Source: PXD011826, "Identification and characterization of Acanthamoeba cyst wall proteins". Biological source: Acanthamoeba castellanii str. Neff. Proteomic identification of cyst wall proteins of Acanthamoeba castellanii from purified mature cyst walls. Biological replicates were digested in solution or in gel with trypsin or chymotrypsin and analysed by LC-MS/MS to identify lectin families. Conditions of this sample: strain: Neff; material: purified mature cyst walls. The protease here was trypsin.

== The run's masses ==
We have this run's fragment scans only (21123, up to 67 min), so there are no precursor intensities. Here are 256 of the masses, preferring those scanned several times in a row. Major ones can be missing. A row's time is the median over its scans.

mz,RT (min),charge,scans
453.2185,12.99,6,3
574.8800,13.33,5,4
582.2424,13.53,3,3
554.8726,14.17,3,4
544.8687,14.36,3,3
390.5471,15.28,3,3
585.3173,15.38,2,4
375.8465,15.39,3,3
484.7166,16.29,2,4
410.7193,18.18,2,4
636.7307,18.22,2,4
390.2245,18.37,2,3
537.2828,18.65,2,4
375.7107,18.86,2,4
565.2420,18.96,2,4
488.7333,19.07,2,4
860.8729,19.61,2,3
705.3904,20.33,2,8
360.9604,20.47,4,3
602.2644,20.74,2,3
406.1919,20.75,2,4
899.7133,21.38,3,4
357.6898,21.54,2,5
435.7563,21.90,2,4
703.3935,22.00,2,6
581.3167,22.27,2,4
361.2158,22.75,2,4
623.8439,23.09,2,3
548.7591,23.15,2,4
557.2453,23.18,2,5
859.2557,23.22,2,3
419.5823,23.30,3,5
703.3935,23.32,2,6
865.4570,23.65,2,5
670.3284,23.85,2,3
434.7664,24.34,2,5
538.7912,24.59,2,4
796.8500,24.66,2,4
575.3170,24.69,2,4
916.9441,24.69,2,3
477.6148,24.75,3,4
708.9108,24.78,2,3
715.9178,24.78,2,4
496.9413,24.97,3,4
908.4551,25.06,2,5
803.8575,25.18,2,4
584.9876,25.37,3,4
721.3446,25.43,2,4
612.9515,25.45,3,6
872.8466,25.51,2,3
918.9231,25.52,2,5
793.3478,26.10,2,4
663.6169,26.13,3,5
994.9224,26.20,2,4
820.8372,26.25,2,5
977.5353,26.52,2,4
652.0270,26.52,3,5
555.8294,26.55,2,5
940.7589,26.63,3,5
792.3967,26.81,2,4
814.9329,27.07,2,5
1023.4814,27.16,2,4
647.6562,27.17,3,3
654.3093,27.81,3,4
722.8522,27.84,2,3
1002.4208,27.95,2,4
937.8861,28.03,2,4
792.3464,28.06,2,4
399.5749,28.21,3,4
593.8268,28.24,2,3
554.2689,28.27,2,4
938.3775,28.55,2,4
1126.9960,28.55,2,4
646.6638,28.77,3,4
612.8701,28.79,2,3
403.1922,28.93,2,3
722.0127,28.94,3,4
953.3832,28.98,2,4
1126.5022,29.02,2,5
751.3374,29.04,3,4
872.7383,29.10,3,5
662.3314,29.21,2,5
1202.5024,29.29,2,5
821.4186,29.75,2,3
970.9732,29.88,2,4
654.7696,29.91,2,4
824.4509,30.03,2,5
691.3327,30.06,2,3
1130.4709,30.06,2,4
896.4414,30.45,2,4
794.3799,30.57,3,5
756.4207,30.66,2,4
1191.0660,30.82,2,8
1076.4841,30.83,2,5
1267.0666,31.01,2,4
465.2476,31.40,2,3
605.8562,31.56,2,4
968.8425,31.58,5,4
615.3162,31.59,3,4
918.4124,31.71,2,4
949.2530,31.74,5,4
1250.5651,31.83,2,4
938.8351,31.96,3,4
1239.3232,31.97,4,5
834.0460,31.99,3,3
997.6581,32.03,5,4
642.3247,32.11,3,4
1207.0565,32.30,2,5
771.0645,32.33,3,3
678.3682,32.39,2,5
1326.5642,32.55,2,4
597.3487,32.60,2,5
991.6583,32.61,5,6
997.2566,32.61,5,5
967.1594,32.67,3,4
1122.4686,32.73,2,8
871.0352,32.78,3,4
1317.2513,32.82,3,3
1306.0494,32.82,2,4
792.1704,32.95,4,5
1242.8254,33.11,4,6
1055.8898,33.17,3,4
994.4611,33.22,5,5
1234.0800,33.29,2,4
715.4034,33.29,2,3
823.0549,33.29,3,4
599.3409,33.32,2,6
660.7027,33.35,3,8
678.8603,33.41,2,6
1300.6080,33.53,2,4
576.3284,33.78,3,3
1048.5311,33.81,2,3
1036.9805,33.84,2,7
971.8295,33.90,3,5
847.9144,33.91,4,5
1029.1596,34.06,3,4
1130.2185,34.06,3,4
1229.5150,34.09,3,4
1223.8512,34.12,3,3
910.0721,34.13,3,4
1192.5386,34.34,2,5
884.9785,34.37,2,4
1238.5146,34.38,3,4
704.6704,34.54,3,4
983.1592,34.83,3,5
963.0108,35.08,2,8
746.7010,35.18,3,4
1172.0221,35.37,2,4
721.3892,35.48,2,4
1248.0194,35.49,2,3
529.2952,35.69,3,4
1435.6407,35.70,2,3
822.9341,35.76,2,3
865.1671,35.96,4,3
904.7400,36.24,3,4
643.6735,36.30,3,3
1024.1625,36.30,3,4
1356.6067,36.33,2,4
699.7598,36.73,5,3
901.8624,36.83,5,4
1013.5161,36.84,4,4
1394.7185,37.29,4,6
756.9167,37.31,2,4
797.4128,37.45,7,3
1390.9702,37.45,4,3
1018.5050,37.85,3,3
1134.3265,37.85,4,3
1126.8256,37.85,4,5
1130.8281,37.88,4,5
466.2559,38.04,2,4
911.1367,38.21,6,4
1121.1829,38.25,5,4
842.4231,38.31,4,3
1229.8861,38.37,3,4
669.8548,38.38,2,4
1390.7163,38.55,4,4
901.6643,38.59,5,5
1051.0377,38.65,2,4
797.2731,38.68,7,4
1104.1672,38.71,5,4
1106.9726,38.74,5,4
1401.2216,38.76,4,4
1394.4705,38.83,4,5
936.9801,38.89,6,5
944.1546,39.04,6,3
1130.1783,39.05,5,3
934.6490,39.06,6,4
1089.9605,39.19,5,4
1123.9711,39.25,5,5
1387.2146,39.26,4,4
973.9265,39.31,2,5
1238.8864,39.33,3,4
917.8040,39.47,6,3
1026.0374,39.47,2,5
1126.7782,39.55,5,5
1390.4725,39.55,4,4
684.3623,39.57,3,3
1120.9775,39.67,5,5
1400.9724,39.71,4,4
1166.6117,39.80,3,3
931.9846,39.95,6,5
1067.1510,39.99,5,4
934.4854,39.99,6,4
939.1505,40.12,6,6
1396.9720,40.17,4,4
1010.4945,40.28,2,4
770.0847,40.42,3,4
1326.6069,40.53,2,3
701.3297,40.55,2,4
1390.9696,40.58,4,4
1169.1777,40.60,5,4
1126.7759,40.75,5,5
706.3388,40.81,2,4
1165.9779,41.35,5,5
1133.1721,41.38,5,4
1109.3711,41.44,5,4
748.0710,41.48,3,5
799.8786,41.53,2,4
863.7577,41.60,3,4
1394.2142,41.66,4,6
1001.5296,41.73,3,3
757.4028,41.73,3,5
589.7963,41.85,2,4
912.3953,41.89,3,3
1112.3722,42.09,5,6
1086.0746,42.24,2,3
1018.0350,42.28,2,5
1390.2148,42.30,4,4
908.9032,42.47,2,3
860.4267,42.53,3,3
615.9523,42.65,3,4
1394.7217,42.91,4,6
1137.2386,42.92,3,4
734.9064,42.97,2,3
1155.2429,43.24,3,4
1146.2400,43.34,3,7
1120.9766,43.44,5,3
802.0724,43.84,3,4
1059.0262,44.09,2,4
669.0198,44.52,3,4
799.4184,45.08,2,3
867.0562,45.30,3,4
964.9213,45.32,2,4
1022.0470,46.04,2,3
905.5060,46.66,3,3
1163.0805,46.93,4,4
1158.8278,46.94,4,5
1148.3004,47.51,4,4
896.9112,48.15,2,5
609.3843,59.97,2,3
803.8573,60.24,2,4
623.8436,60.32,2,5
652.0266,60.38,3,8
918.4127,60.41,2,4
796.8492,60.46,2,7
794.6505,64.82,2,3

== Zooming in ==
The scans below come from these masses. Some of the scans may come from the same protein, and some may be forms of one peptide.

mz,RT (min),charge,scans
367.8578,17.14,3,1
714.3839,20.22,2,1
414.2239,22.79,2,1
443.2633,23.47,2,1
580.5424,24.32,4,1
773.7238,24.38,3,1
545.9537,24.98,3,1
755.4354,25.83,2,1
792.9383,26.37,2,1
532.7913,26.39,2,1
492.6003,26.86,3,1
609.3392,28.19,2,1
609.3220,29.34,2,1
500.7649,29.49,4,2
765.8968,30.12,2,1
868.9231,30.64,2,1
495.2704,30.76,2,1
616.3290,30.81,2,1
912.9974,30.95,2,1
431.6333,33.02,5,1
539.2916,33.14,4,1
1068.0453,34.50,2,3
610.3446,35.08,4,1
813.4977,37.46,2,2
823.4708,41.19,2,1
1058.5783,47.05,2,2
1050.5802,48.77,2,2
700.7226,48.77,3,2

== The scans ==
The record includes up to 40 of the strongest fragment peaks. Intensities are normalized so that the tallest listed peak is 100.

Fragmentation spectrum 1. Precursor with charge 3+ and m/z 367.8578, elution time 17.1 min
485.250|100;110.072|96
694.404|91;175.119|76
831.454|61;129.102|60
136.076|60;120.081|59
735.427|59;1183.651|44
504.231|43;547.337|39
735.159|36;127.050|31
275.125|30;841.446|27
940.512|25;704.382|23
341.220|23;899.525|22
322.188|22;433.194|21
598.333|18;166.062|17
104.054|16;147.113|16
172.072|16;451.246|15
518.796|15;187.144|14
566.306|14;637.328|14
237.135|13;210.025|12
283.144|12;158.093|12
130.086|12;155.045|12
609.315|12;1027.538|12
Fragment matches:
  110.072 immonium H
  120.081 immonium F
  136.076 immonium Y
  158.093 y1-NH3+
  175.119 y1+
  275.125 b2+
  322.188 y2+
  433.194 b4+
  485.250 y3+
  504.231 b5+
  598.333 y4+
Peptide call: HHSAALYFR - 0.99

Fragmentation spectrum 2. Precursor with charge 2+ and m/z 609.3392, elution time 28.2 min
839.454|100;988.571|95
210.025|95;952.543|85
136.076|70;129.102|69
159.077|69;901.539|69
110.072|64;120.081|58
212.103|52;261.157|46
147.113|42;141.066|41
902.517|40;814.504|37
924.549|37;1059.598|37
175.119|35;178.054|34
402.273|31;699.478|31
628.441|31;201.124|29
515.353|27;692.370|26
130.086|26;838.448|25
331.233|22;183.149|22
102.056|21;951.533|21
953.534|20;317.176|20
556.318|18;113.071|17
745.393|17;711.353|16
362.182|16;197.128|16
Fragment matches:
  129.102 y1-H2O+
  130.086 y1-NH3+
  141.066 b2-H2O+
  147.113 y1+
  159.077 b2+
  212.103 b3-H2O+
  331.233 y3+
  402.273 y4+
  515.353 y5+
  628.441 y6+
  699.478 y7+
  814.504 y8+
  901.539 y9+
  988.571 y10+
  1059.598 y11+
Peptide call: GTASSDALLAAIK - 0.99

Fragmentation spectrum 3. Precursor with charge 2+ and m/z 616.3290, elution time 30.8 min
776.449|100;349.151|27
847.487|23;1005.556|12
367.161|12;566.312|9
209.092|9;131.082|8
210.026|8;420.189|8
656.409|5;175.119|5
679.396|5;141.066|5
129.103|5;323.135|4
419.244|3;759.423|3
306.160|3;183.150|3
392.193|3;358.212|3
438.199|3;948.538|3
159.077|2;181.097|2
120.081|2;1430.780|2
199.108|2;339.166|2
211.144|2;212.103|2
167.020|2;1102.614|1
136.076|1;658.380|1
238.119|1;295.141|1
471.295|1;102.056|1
Fragment matches: -
Peptide call: no confident match

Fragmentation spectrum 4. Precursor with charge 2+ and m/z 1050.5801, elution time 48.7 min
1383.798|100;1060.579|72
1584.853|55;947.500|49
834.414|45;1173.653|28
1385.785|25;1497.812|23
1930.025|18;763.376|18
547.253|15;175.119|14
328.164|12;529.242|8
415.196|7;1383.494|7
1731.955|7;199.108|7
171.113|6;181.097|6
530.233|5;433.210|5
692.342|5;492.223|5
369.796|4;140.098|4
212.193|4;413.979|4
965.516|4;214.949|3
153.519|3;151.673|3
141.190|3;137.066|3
Fragment matches:
  171.113 b2+
  175.119 y1+
  181.097 int PT-H2O
  199.108 int PT
  433.210 int PTFS
  492.223 y4+
  547.253 int PTFSN
  692.342 y6+
  763.376 y7+
  834.414 y8+
  947.500 y9+
  965.516 y18++
  1060.579 y10+
  1173.653 y11+
  1383.798 y13+
  1584.853 y15+
  1731.955 y16+
  1930.025 y18+
Peptide call: VAPTFSNPLLILAATVAMDR - 0.99

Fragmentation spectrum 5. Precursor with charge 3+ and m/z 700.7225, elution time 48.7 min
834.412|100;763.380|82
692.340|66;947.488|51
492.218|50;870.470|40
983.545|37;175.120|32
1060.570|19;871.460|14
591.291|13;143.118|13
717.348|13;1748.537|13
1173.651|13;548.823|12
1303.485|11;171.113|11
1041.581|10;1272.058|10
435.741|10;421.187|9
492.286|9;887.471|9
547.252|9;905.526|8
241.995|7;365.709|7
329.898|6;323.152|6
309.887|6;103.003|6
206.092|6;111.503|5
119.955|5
The same neutral mass as scan 4, in a different charge state and at about the same time. Recurring here: scan 4's y1+, y4+, y6+, y7+, y8+, y9+, y10+ and y11+.
Fragment matches:
  143.118 a2+
  171.113 b2+
  175.120 y1+
  421.187 y3+
  492.218 y4+
  547.252 int PTFSN
  591.291 y5+
  692.340 y6+
  717.348 b7+
  763.380 y7+
  834.412 y8+
  947.488 y9+
  1060.570 y10+
  1173.651 y11+
Peptide call: VAPTFSNPLLILAATVAMDR - 0.99

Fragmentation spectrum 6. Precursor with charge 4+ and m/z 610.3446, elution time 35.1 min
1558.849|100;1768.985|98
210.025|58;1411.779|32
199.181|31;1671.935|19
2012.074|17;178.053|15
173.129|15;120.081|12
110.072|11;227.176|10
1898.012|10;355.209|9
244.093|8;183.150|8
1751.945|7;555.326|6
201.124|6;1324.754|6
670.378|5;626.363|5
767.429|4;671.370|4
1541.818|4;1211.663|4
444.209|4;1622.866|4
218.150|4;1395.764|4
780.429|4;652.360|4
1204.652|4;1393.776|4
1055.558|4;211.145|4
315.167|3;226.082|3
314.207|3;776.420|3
Fragment matches:
  110.072 immonium H
  120.081 immonium F
  183.150 int PI-CO
  199.181 a2+
  201.124 y2-NH3+
  211.145 int PI
  218.150 y2+
  226.082 int NE-H2O
  227.176 b2+
  244.093 int NE
  314.207 b3+
  315.167 int SIN
  355.209 y3+
  444.209 int SINE
  555.326 y5+
  626.363 y6+
  670.378 b6+
  767.429 b7+
  1055.558 y10+
  1211.663 y11+
  1324.754 y12+
  1393.776 y13-H2O+
  1411.779 y13+
  1541.818 y14-NH3+
  1558.849 y14+
  1671.935 y15+
  1768.985 y16+
  2012.074 y18+
Peptide call: LISINEPIFSLRPFNAASIHAK - 0.99

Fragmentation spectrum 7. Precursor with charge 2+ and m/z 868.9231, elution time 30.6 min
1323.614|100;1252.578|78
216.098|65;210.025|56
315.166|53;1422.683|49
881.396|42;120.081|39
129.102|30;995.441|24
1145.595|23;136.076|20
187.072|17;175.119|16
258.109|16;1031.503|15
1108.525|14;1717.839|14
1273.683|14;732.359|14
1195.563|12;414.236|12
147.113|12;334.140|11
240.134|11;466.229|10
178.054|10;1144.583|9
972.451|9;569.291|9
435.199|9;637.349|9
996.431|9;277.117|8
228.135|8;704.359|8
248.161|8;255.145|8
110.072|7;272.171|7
Fragment matches:
  136.076 immonium Y
  175.119 y1+
  216.098 b2+
  228.135 int LN
  315.166 b3+
  414.236 b4+
  435.199 y3+
  881.396 y6+
  995.441 y7+
  1108.525 y8+
  1195.563 y9+
  1252.578 y10+
  1323.614 y11+
  1422.683 y12+
Peptide call: TNVVAGSLNPYWMER - 0.99
Likely interfering peptide: DAFEKLDAIYGTYTK [z=2] - y1+ 147.113, b2+ 187.072, y2+ 248.161, b3+ 334.140, y5+ 569.291, b6+ 704.359, y6+ 732.359, y9+ 1031.503, y10+ 1144.583

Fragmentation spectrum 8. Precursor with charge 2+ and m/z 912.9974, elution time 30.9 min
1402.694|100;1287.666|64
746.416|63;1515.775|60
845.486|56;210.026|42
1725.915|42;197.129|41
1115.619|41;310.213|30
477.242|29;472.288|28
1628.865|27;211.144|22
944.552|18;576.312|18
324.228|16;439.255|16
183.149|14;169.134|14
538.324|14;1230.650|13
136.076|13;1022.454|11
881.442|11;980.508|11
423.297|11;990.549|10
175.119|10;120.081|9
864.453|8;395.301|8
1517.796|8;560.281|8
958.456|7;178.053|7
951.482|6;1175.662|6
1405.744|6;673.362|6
Fragment matches:
  169.134 a2+
  175.119 y1+
  183.149 int PI-CO
  197.129 b2+
  211.144 int PI
  310.213 b3+
  324.228 int PII
  395.301 a4+
  423.297 b4+
  439.255 int PIID
  477.242 y4+
  538.324 b5+
  576.312 y5+
  746.416 y7+
  845.486 y8+
  881.442 b9+
  944.552 y9+
  980.508 b10+
  1115.619 y11+
  1230.650 y12+
  1287.666 y13+
  1402.694 y14+
  1515.775 y15+
  1628.865 y16+
  1725.915 y17+
Peptide call: VPIIDGDGNVVGLVSQSR - 0.99

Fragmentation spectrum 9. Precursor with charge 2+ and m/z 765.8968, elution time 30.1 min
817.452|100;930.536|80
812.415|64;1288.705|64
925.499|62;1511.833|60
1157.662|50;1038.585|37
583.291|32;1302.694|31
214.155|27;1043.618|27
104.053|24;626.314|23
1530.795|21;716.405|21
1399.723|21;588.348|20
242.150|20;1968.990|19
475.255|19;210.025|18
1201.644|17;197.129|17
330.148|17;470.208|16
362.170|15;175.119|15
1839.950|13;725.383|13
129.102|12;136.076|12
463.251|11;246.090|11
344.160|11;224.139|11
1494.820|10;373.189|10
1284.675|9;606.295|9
Fragment matches:
  104.053 immonium M
  129.102 y1-H2O+
  136.076 immonium Y
  330.148 b3+
  344.160 int PTY-H2O
  362.170 int PTY
  463.251 y5+
  475.255 int PTYL
  606.295 b5+
  626.314 y6+
  725.383 y7+
  812.415 y8+
  925.499 y9+
  1038.585 y10+
  1201.644 y11+
  1284.675 y12-H2O+
  1302.694 y12+
  1530.795 parent+
Peptide call: MPTYLISVYGTSAK - 0.99
Likely interfering peptide: QLMNLITQSQVVR [z=2] - y1+ 175.119, b2+ 242.150, b3+ 373.189, y5+ 588.348, y6+ 716.405, y7+ 817.452, y8+ 930.536, y9+ 1043.618, y10+ 1157.662, y11+ 1288.705

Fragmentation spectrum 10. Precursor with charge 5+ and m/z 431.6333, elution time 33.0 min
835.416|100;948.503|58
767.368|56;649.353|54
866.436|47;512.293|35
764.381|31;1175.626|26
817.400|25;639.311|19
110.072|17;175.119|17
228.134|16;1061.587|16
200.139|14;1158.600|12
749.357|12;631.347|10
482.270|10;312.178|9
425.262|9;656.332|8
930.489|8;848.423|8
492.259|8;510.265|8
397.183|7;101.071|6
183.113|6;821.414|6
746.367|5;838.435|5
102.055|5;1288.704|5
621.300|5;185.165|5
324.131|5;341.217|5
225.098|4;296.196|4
Fragment matches:
  101.071 immonium Q
  102.055 a1+
  110.072 immonium H
  175.119 y1+
  200.139 int QV-CO
  225.098 int SH
  228.134 int QV
  312.178 y2+
  324.131 int ADH
  341.217 int QVI
  425.262 y3+
  512.293 y4+
  621.300 b6-H2O+
  631.347 y5-H2O+
  639.311 b6+
  649.353 y5+
  746.367 y6-H2O+
  749.357 b7-H2O+
  764.381 y6+
  767.368 b7+
  817.400 y7-H2O+
  835.416 y7+
  848.423 b8-H2O+
  866.436 b8+
  930.489 y8-H2O+
  948.503 y8+
  1061.587 y9+
  1158.600 y10-NH3+
  1175.626 y10+
  1288.704 y11+
Peptide call: ESHTLAQVINLLADHSIHR - 0.75

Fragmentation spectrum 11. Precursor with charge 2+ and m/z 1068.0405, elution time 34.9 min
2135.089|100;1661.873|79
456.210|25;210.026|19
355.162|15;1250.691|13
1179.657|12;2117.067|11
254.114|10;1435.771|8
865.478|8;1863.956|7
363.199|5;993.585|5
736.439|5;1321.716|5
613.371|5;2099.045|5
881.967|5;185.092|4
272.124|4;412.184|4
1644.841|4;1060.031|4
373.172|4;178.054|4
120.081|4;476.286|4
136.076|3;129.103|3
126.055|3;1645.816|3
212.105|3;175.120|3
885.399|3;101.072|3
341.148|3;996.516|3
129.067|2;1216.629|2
Fragment matches:
  101.072 immonium Q
  120.081 immonium F
  175.120 y1+
  254.114 b2-H2O+
  272.124 b2+
  341.148 int PEN
  355.162 b3-H2O+
  363.199 y3+
  373.172 b3+
  412.184 int PENA
  456.210 b4-H2O+
  476.286 y4+
  736.439 y6+
  865.478 y7+
  881.967 y15++
  885.399 b8+
  993.585 y8+
  996.516 y17++
  1179.657 y9+
  1250.691 y10+
  1321.716 y11+
  1435.771 y12+
  1644.841 y14-NH3+
  1661.873 y14+
  1863.956 y16+
  2135.089 parent+
Peptide call: (ac)-TQTTPENAAWKEFLLSTR - 0.99

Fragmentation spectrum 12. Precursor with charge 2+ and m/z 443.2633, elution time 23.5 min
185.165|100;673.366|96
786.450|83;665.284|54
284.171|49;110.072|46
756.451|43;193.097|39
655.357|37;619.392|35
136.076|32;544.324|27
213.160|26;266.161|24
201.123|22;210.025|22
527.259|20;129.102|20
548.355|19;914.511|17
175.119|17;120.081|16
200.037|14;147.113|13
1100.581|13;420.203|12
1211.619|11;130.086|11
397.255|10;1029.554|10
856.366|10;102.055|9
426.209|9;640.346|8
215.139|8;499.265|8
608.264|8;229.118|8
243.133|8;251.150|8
Fragment matches:
  102.055 immonium E
  110.072 immonium H
  120.081 immonium F
  129.102 y1-H2O+
  130.086 y1-NH3+
  147.113 y1+
  185.165 a2+
  213.160 b2+
  215.139 int LE-CO
  243.133 int LE
  251.150 int LH
  266.161 y2-H2O+
  284.171 y2+
  397.255 y3+
  527.259 int EFLH
  544.324 y4+
  655.357 y5-H2O+
  673.366 y5+
  786.450 y6+
Peptide call: VLEFLHK - 0.99

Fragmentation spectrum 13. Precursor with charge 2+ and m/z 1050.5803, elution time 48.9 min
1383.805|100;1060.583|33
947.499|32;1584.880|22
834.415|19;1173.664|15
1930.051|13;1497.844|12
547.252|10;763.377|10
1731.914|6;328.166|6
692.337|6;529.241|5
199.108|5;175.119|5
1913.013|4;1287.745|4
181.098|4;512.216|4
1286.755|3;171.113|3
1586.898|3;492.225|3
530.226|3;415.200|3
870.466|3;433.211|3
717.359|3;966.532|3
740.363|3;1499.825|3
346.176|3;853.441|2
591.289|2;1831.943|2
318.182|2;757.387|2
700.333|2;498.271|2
Same neutral mass as scan 5, at another charge and at about the same time. Recurring here: scan 5's y4+, y5+, y6+, y7+, y8+, y9+, y10+ and y11+.
Fragment matches:
  171.113 b2+
  175.119 y1+
  181.098 int PT-H2O
  199.108 int PT
  328.166 int PTF-H2O
  346.176 int PTF
  433.211 int PTFS
  492.225 y4+
  498.271 b5-H2O+
  547.252 int PTFSN
  591.289 y5+
  692.337 y6+
  700.333 b7-NH3+
  717.359 b7+
  763.377 y7+
  834.415 y8+
  947.499 y9+
  1060.583 y10+
  1173.664 y11+
  1286.755 y12+
  1383.805 y13+
  1497.844 y14+
  1584.880 y15+
  1913.013 y18-NH3+
  1930.051 y18+
Peptide call: VAPTFSNPLLILAATVAMDR - 0.99

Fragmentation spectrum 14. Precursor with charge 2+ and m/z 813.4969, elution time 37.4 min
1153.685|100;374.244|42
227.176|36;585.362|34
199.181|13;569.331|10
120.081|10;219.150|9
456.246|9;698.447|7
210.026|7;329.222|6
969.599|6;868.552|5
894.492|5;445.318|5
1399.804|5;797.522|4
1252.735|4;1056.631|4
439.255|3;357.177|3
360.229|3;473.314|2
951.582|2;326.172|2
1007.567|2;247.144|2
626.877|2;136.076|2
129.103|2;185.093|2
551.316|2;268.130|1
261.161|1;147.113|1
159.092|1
Fragment matches:
  120.081 immonium F
  129.103 y1-H2O+
  147.113 y1+
  185.093 int PS
  199.181 a2+
  219.150 int FV-CO
  227.176 b2+
  247.144 int FV
  261.161 int IF
  326.172 int PEV
  357.177 int PSTA
  360.229 int IFV
  374.244 b3+
  439.255 int VIPE
  445.318 a4+
  456.246 int PSTAV
  473.314 b4+
  569.331 int PSTAVI
  585.362 y5+
  626.877 y12++
  698.447 y6+
  797.522 y7+
  868.552 y8+
  951.582 y9-H2O+
  969.599 y9+
  1056.631 y10+
  1153.685 y11+
Peptide call: LIFVPSTAVIPEVIK - 0.99

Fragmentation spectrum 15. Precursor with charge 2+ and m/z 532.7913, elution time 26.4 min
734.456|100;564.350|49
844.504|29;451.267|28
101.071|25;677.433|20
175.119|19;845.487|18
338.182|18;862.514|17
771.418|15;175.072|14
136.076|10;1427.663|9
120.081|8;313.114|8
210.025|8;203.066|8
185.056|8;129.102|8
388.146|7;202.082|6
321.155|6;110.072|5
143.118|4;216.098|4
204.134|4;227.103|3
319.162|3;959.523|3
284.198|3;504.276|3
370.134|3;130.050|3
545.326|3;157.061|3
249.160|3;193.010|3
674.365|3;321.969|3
Fragment matches:
  101.071 immonium Q
  136.076 immonium Y
  175.072 a2+
  175.119 y1+
  185.056 b2-H2O+
  203.066 b2+
  216.098 int SQ
  284.198 int GLL
  313.114 b3-H2O+
  321.155 y2-NH3+
  338.182 y2+
  370.134 b4-H2O+
  388.146 b4+
  451.267 y3+
  564.350 y4+
  677.433 y5+
  734.456 y6+
  845.487 y7-NH3+
  862.514 y7+
Peptide call: DSQGLLLYR - 0.99

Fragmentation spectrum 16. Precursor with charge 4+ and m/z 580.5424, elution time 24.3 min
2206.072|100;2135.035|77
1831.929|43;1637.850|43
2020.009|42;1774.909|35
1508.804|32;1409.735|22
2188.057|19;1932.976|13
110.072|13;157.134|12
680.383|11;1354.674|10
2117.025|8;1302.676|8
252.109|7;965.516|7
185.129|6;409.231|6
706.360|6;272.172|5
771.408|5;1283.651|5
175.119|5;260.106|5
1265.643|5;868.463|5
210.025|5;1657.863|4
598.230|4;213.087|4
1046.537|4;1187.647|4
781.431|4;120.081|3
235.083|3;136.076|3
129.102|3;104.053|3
Fragment matches:
  110.072 immonium H
  136.076 immonium Y
  157.134 a2+
  175.119 y1+
  185.129 b2+
  1409.735 y12+
  1508.804 y13+
  1637.850 y14+
  1774.909 y15+
  1831.929 y16+
  1932.976 y17+
  2020.009 y18+
  2117.025 y19-H2O+
  2135.035 y19+
  2188.057 y20-H2O+
  2206.072 y20+
Peptide call: IADSTGHEVGYIREESSLISR - 0.99

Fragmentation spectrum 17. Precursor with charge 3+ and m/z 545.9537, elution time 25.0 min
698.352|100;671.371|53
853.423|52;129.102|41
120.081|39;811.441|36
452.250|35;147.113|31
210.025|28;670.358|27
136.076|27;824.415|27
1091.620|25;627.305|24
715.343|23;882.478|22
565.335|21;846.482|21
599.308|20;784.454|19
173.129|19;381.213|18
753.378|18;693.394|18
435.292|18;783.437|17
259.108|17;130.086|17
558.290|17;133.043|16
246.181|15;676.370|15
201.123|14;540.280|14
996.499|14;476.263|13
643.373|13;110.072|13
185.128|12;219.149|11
Fragment matches:
  110.072 immonium H
  120.081 immonium F
  129.102 y1-H2O+
  130.086 y1-NH3+
  136.076 immonium Y
  147.113 y1+
  185.128 int AL
  246.181 y2+
  540.280 b9-H2O++
  670.358 a5+
  698.352 b5+
  753.378 y6+
  783.437 a6+
  811.441 b6+
  824.415 y7+
  882.478 b7+
Peptide call: HRFWALANTYEVK isolated at M+1 - 0.99

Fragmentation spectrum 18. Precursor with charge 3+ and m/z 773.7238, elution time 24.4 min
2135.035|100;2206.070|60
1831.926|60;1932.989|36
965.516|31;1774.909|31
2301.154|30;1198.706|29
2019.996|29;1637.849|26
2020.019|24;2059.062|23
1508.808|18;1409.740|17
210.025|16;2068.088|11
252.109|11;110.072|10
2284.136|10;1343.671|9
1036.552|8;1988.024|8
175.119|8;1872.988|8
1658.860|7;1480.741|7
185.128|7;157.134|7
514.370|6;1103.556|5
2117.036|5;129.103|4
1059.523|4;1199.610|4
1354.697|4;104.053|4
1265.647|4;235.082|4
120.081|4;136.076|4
Same neutral mass as scan 16, in a different charge state and at about the same time. Shared peaks include scan 16's y13+, y14+, y15+, y16+, y17+, y18+, y19+ and y20+.
Fragment matches:
  110.072 immonium H
  136.076 immonium Y
  157.134 a2+
  175.119 y1+
  185.128 b2+
  1409.740 y12+
  1508.808 y13+
  1637.849 y14+
  1774.909 y15+
  1831.926 y16+
  1932.989 y17+
  2020.019 y18+
  2117.036 y19-H2O+
  2135.035 y19+
  2206.070 y20+
Peptide call: IADSTGHEVGYIREESSLISR - 0.99

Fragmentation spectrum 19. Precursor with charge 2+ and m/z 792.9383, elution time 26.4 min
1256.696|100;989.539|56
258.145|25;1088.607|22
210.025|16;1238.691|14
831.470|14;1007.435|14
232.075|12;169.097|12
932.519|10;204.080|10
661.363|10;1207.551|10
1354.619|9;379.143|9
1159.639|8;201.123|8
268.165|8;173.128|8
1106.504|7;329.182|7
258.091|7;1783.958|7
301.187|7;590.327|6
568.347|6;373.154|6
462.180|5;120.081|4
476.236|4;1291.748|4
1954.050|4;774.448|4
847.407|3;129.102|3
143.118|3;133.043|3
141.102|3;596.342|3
Fragment matches:
  141.102 int AP-CO
  169.097 int AP
  173.128 a2+
  201.123 b2+
  258.145 b3+
  268.165 int PAV
  301.187 a4+
  329.182 b4+
  568.347 a7+
  590.327 y6+
  596.342 b7+
  661.363 y7+
  774.448 y8+
  831.470 y9+
  932.519 y10+
  989.539 y11+
  1088.607 y12+
  1159.639 y13+
  1238.691 y14-H2O+
  1256.696 y14+
Peptide call: SLGAPAVGTGLASGISAR - 0.99
Likely interfering peptide: C(cam)AFTVC(cam)ELEAEEK [z=2] - b2+ 232.075, b3+ 379.143, y4+ 476.236, y7+ 847.407, y8+ 1007.435, y9+ 1106.504, y10+ 1207.551, y11+ 1354.619

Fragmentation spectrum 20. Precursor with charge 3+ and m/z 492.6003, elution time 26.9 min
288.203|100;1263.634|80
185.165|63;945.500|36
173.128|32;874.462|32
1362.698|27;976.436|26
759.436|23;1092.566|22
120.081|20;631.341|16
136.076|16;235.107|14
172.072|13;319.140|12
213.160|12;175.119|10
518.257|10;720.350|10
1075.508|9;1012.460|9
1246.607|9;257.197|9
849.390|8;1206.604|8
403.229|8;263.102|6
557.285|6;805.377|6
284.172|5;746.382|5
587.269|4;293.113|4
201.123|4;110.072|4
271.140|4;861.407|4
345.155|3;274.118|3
Fragment matches:
  120.081 immonium F
  172.072 int GN
  175.119 y1+
  185.165 a2+
  213.160 b2+
  271.140 int VGN
  288.203 y2+
  319.140 int GNF
  403.229 y3+
  518.257 y4+
  631.341 y5+
  759.436 y6+
  874.462 y7+
  945.500 y8+
  1092.566 y9+
  1206.604 y10+
  1246.607 y11-NH3+
  1263.634 y11+
  1362.698 y12+
Peptide call: LVGNFADKLDDIR - 0.99

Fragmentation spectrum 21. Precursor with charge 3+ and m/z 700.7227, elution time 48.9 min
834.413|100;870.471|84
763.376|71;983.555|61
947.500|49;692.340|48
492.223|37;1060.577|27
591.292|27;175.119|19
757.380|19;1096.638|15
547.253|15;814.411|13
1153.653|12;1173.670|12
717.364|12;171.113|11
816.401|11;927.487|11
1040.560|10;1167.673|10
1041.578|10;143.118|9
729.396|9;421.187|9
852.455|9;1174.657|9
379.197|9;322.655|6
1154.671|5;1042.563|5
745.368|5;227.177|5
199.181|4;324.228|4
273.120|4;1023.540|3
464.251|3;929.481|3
Same neutral mass as scan 13, at another charge and at about the same time. The peaks in common include that scan's y4+, y5+, y6+, y7+, y8+, y9+, y10+ and y11+.
Fragment matches:
  143.118 a2+
  171.113 b2+
  175.119 y1+
  199.181 int LL-CO
  227.177 int LL
  273.120 y2-NH3+
  324.228 int PLL
  421.187 y3+
  492.223 y4+
  547.253 int PTFSN
  591.292 y5+
  692.340 y6+
  717.364 b7+
  745.368 y7-H2O+
  763.376 y7+
  814.411 b8+
  816.401 y8-H2O+
  834.413 y8+
  927.487 b9+
  929.481 y9-H2O+
  947.500 y9+
  1023.540 b10-NH3+
  1042.563 y10-H2O+
  1060.577 y10+
  1153.653 b11+
  1173.670 y11+
Peptide call: VAPTFSNPLLILAATVAMDR - 0.99

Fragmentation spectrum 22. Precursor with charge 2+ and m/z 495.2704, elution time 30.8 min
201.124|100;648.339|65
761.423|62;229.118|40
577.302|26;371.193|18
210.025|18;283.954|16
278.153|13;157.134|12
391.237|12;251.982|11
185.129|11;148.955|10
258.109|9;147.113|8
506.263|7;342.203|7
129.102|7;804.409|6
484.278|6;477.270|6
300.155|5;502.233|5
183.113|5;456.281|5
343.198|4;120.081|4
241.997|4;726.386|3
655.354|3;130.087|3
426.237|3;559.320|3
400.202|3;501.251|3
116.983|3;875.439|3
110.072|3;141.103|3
Fragment matches:
  129.102 y1-H2O+
  130.087 y1-NH3+
  147.113 y1+
  157.134 int LA-CO
  185.129 int LA
  201.124 a2+
  229.118 b2+
  258.109 int AGE
  278.153 y2+
  300.155 int GEL
  342.203 b3+
  371.193 int LAGE
  391.237 y3+
  577.302 y5+
  648.339 y6+
  761.423 y7+
Peptide call: DLLAGELMK - 0.99

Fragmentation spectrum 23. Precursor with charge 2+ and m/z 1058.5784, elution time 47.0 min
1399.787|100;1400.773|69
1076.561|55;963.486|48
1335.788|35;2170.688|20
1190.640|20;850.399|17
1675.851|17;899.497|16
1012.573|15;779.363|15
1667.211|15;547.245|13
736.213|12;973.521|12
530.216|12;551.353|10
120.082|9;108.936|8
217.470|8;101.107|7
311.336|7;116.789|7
Relative to scan 21, this peptide measures about 16.00 Da heavier. Shifted by that mass: scan 21's y7+ to 779.363, y8+ to 850.399, y9+ to 963.486, y10+ to 1076.561.
Fragment matches:
  120.082 immonium F
  547.245 int PTFSN
  779.363 y7+
  850.399 y8+
  963.486 y9+
  973.521 y18++
  1012.573 y10-CH4SO+
  1076.561 y10+
  1335.788 y13-CH4SO+
  1399.787 y13+
Peptide call: VAPTFSNPLLILAATVAM(ox)DR - 0.90

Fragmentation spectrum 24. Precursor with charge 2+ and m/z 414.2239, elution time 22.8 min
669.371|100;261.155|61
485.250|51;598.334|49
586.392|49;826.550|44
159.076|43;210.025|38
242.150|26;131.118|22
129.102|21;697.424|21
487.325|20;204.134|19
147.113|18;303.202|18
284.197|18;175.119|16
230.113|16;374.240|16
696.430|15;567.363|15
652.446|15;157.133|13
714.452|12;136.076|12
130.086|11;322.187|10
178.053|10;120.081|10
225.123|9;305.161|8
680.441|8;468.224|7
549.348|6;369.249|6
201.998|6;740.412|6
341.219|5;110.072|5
Against scan 1, the neutral mass is about 274.12 Da lighter. Recurring here: scan 1's y1+, y2+, y3+ and y4+. Moved by the same mass: that scan's b4+ to 159.076 (b2+ here), b5+ to 230.113 (b3+ here).
Fragment matches:
  120.081 immonium F
  136.076 immonium Y
  159.076 b2+
  175.119 y1+
  230.113 b3+
  305.161 y2-NH3+
  322.187 y2+
  468.224 y3-NH3+
  485.250 y3+
  598.334 y4+
  669.371 y5+
  740.412 y6+
Peptide call: SAALYFR - 0.99

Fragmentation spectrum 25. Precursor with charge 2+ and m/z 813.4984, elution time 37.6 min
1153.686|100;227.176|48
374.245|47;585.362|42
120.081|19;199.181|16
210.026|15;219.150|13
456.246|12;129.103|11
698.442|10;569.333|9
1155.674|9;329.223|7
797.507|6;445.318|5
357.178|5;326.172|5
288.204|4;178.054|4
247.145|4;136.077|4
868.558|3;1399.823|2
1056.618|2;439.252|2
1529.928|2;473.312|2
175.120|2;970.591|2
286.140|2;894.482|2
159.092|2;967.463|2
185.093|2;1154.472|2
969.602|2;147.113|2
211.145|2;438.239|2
Same precursor as scan 14 and at about the same time. The peaks in common include that scan's b4+, y1+, y5+, y6+, y7+, y8+, y9+ and y11+.
Fragment matches:
  120.081 immonium F
  129.103 y1-H2O+
  147.113 y1+
  185.093 int PS
  199.181 a2+
  211.145 int IP
  219.150 int FV-CO
  227.176 b2+
  247.145 int FV
  286.140 int PST
  326.172 int PEV
  357.178 int PSTA
  374.245 b3+
  445.318 a4+
  456.246 int PSTAV
  473.312 b4+
  569.333 int PSTAVI
  585.362 y5+
  698.442 y6+
  797.507 y7+
  868.558 y8+
  969.602 y9+
  1153.686 y11+
  1399.823 y13+
Peptide call: LIFVPSTAVIPEVIK - 0.99

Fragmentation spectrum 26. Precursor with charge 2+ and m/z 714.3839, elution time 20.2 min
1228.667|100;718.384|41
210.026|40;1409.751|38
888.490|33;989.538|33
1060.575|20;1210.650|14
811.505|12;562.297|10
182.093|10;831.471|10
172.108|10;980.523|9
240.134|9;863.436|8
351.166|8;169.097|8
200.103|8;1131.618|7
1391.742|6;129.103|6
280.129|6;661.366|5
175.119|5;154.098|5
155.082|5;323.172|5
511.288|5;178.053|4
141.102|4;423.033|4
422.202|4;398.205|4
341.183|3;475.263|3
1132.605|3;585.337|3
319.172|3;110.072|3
Fragment matches:
  141.102 int AP-CO
  169.097 int AP
  172.108 a2+
  175.119 y1+
  182.093 b2-H2O+
  200.103 b2+
  240.134 int APA
  280.129 b3-NH3+
  319.172 y3+
  341.183 int PAAT
  351.166 b4-NH3+
  398.205 int PAATG
  422.202 b5-NH3+
  475.263 y5+
  511.288 int PAATGI
  562.297 y6+
  661.366 y7+
  718.384 y8+
  831.471 y9+
  888.490 y10+
  989.538 y11+
  1060.575 y12+
  1131.618 y13+
  1210.650 y14-H2O+
  1228.667 y14+
Peptide call: QAPAATGIGVSGVGSR - 0.55 or QPAAATGIGVSGVGSR - 0.20
The peaks leave doubt about the order of one residue pair.

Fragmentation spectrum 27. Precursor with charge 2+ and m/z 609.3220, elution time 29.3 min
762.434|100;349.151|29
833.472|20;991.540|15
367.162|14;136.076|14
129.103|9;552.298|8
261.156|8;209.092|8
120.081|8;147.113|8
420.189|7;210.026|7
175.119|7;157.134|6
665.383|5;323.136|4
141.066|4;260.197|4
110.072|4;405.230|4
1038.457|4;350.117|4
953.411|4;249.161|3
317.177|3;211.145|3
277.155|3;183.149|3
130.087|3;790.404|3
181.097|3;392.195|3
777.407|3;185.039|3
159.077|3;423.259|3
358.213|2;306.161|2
Fragment matches:
  120.081 immonium F
  141.066 int GT-H2O
  159.077 int GT
  175.119 y1+
  183.149 int PL-CO
  209.092 b2-H2O+
  211.145 int PL
  306.161 y2+
  358.213 int PLF
  367.162 b4-H2O+
  405.230 y3+
  552.298 y4+
  665.383 y5+
  762.434 y6+
  833.472 y7+
  991.540 y9+
Peptide call: EPGTAPLFVMR - 0.99

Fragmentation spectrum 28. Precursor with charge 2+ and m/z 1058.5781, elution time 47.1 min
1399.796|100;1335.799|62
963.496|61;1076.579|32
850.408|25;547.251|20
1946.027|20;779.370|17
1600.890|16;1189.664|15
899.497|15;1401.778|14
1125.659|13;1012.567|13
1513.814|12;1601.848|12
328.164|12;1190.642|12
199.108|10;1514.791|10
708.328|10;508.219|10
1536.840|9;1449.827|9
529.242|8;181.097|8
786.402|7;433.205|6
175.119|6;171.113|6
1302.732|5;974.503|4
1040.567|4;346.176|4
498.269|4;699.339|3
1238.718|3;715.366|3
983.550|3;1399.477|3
Same precursor as scan 23 and at about the same time. Shared peaks include that scan's y7+, y8+, y9+, y10+ and y13+.
Fragment matches:
  171.113 b2+
  175.119 y1+
  181.097 int PT-H2O
  199.108 int PT
  328.164 int PTF-H2O
  346.176 int PTF
  433.205 int PTFS
  498.269 b5-H2O+
  508.219 y4+
  547.251 int PTFSN
  699.339 b7-H2O+
  708.328 y6+
  779.370 y7+
  850.408 y8+
  899.497 y9-CH4SO+
  963.496 y9+
  1040.567 b10+
  1076.579 y10+
  1125.659 y11-CH4SO+
  1189.664 y11+
  1302.732 y12+
  1335.799 y13-CH4SO+
  1399.796 y13+
  1513.814 y14+
  1600.890 y15+
  1946.027 y18+
Peptide call: VAPTFSNPLLILAATVAM(ox)DR - 0.99

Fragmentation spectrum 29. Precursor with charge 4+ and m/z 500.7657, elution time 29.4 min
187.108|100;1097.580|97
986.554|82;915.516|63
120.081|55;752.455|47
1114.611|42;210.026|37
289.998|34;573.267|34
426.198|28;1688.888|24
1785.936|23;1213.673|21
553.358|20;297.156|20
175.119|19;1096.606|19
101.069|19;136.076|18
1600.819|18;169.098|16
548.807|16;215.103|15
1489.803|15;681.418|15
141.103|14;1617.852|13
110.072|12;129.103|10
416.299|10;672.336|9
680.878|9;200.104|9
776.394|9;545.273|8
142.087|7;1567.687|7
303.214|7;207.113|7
Fragment matches: -
Peptide call: no peptide assigned

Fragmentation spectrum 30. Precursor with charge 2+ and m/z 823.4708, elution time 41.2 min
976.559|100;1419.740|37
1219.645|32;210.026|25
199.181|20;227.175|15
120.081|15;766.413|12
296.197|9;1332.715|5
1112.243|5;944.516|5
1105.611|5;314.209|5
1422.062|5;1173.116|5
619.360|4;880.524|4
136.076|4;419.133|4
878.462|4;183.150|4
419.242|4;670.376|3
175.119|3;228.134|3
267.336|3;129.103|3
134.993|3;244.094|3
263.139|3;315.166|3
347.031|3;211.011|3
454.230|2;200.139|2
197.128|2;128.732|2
Against scan 6, the neutral mass is about 792.42 Da lighter. The peaks in common include scan 6's b2+, b3+ and b6+. Moved by the same mass: scan 6's y10+ to 263.139 (y2+ here), y11+ to 419.242 (y3+ here), y13+ to 619.360 (y5+ here), y14+ to 766.413 (y6+ here), y16+ to 976.559 (y8+ here).
Fragment matches:
  120.081 immonium F
  199.181 a2+
  200.139 int IN-CO
  227.175 b2+
  228.134 int IN
  244.094 int NE
  263.139 y2+
  296.197 b3-H2O+
  314.209 b3+
  315.166 int SIN
  419.242 y3+
  454.230 int INEP
  619.360 y5+
  670.376 b6+
  766.413 y6+
  880.524 b8+
  976.559 y8+
  1105.611 y9+
  1219.645 y10+
  1332.715 y11+
  1419.740 y12+
Peptide call: LISINEPIFSLRPF - 0.99

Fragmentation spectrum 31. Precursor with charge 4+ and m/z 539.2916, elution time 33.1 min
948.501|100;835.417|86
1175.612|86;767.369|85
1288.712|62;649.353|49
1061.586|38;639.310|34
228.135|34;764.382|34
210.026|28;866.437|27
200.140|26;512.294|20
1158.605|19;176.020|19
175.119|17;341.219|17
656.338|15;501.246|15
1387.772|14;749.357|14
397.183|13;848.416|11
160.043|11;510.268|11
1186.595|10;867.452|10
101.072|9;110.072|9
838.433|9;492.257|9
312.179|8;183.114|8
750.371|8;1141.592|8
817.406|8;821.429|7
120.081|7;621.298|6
Fragment matches:
  101.072 immonium Q
  110.072 immonium H
  175.119 y1+
  200.140 int QV-CO
  228.135 int QV
  312.179 y2+
  341.219 int QVI
  512.294 y4+
  621.298 b6-H2O+
  639.310 b6+
  649.353 y5+
  749.357 b7-H2O+
  764.382 y6+
  767.369 b7+
  817.406 y7-H2O+
  835.417 y7+
  866.437 b8+
  948.501 y8+
  1061.586 y9+
  1158.605 y10-NH3+
  1288.712 y11+
  1387.772 y12+
Peptide call: ESHTLAQVINLLADHSIHR - 0.75

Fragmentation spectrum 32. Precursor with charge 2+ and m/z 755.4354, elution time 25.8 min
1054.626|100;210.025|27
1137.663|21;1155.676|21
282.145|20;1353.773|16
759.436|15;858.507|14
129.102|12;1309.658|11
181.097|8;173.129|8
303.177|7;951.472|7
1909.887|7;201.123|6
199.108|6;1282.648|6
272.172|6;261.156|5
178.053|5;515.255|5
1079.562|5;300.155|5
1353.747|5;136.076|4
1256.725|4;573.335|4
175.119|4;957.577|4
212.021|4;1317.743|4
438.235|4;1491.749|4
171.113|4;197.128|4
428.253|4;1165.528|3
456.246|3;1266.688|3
Fragment matches:
  129.102 a2+
  171.113 int PT-CO
  173.129 int VT-CO
  175.119 y1+
  181.097 int PT-H2O
  197.128 int VP
  199.108 int PT
  201.123 int VT
  272.172 y2+
  282.145 int PTT-H2O
  300.155 int PTT
  428.253 a5+
  438.235 b5-H2O+
  456.246 b5+
  573.335 y5+
  759.436 y7+
  858.507 y8+
  957.577 y9+
  1054.626 y10+
  1137.663 y11-H2O+
  1155.676 y11+
  1256.725 y12+
  1317.743 b14-H2O+
  1353.773 y13+
Peptide call: GVPTTPVVSVTTVPR - 0.99

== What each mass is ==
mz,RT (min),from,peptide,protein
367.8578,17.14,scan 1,HHSAALYFR,C2 domain containing protein (L8GL98)
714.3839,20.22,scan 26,QAPAATGIGVSGVGSR (uncertain),-
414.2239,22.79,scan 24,SAALYFR,C2 domain containing protein (L8GL98)
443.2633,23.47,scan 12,VLEFLHK,CBS domain containing protein (L8GY23)
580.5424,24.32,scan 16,IADSTGHEVGYIREESSLISR,C2 domain containing protein (L8GL98)
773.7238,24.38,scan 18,IADSTGHEVGYIREESSLISR,C2 domain containing protein (L8GL98)
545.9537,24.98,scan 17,HRFWALANTYEVK isolated at M+1,C2 domain containing protein (L8GL98)
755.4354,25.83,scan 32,GVPTTPVVSVTTVPR,C2 domain containing protein (L8GL98)
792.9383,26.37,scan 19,SLGAPAVGTGLASGISAR,C2 domain containing protein (L8GL98)
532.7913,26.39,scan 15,DSQGLLLYR,C2 domain containing protein (L8GL98)
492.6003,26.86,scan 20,LVGNFADKLDDIR,C2 domain containing protein (L8GL98)
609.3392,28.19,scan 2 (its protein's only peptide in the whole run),GTASSDALLAAIK,"Copper chaperone Atox1, putative (L8HHA3) (rests on one peptide)"
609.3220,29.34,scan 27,EPGTAPLFVMR,C2 domain containing protein (L8GL98)
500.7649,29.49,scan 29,unknown,-
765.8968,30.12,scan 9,MPTYLISVYGTSAK,C2 domain containing protein (L8GL98)
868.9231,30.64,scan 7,TNVVAGSLNPYWMER,C2 domain containing protein (L8GL98)
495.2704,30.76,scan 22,DLLAGELMK,C2 domain containing protein (L8GL98)
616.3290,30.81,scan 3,unknown,-
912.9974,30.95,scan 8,VPIIDGDGNVVGLVSQSR,CBS domain containing protein (L8GY23)
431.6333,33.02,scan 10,ESHTLAQVINLLADHSIHR (uncertain),-
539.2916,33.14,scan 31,ESHTLAQVINLLADHSIHR (uncertain),-
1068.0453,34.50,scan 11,(ac)-TQTTPENAAWKEFLLSTR,CBS domain containing protein (L8GY23)
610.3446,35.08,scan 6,LISINEPIFSLRPFNAASIHAK,C2 domain containing protein (L8GL98)
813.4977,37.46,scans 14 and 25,LIFVPSTAVIPEVIK,CBS domain containing protein (L8GY23)
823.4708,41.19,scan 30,LISINEPIFSLRPF,C2 domain containing protein (L8GL98)
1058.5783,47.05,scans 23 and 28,VAPTFSNPLLILAATVAM(ox)DR,C2 domain containing protein (L8GL98)
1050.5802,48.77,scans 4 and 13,VAPTFSNPLLILAATVAMDR,C2 domain containing protein (L8GL98)
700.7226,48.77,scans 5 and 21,VAPTFSNPLLILAATVAMDR,C2 domain containing protein (L8GL98)

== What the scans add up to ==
- Scans 1, 4, 5, 6, 7, 9, 13, 15, 16, 17, 18, 19, 20, 21, 22, 23, 24, 27, 28, 30 and 32: 15 peptides of C2 domain containing protein (ACA1_077030, L8GL98). These scans cover residues 32-40, 63-77, 132-140, 148-165, 234-300, 304-317, 322-343, 379-398 and 513-527 of its 637 residues.
- Scans 8, 11, 12, 14 and 25: 4 peptides of CBS domain containing protein (ACA1_248670, L8GY23). These scans cover residues 2-19, 30-44 and 157-181 of its 330 residues.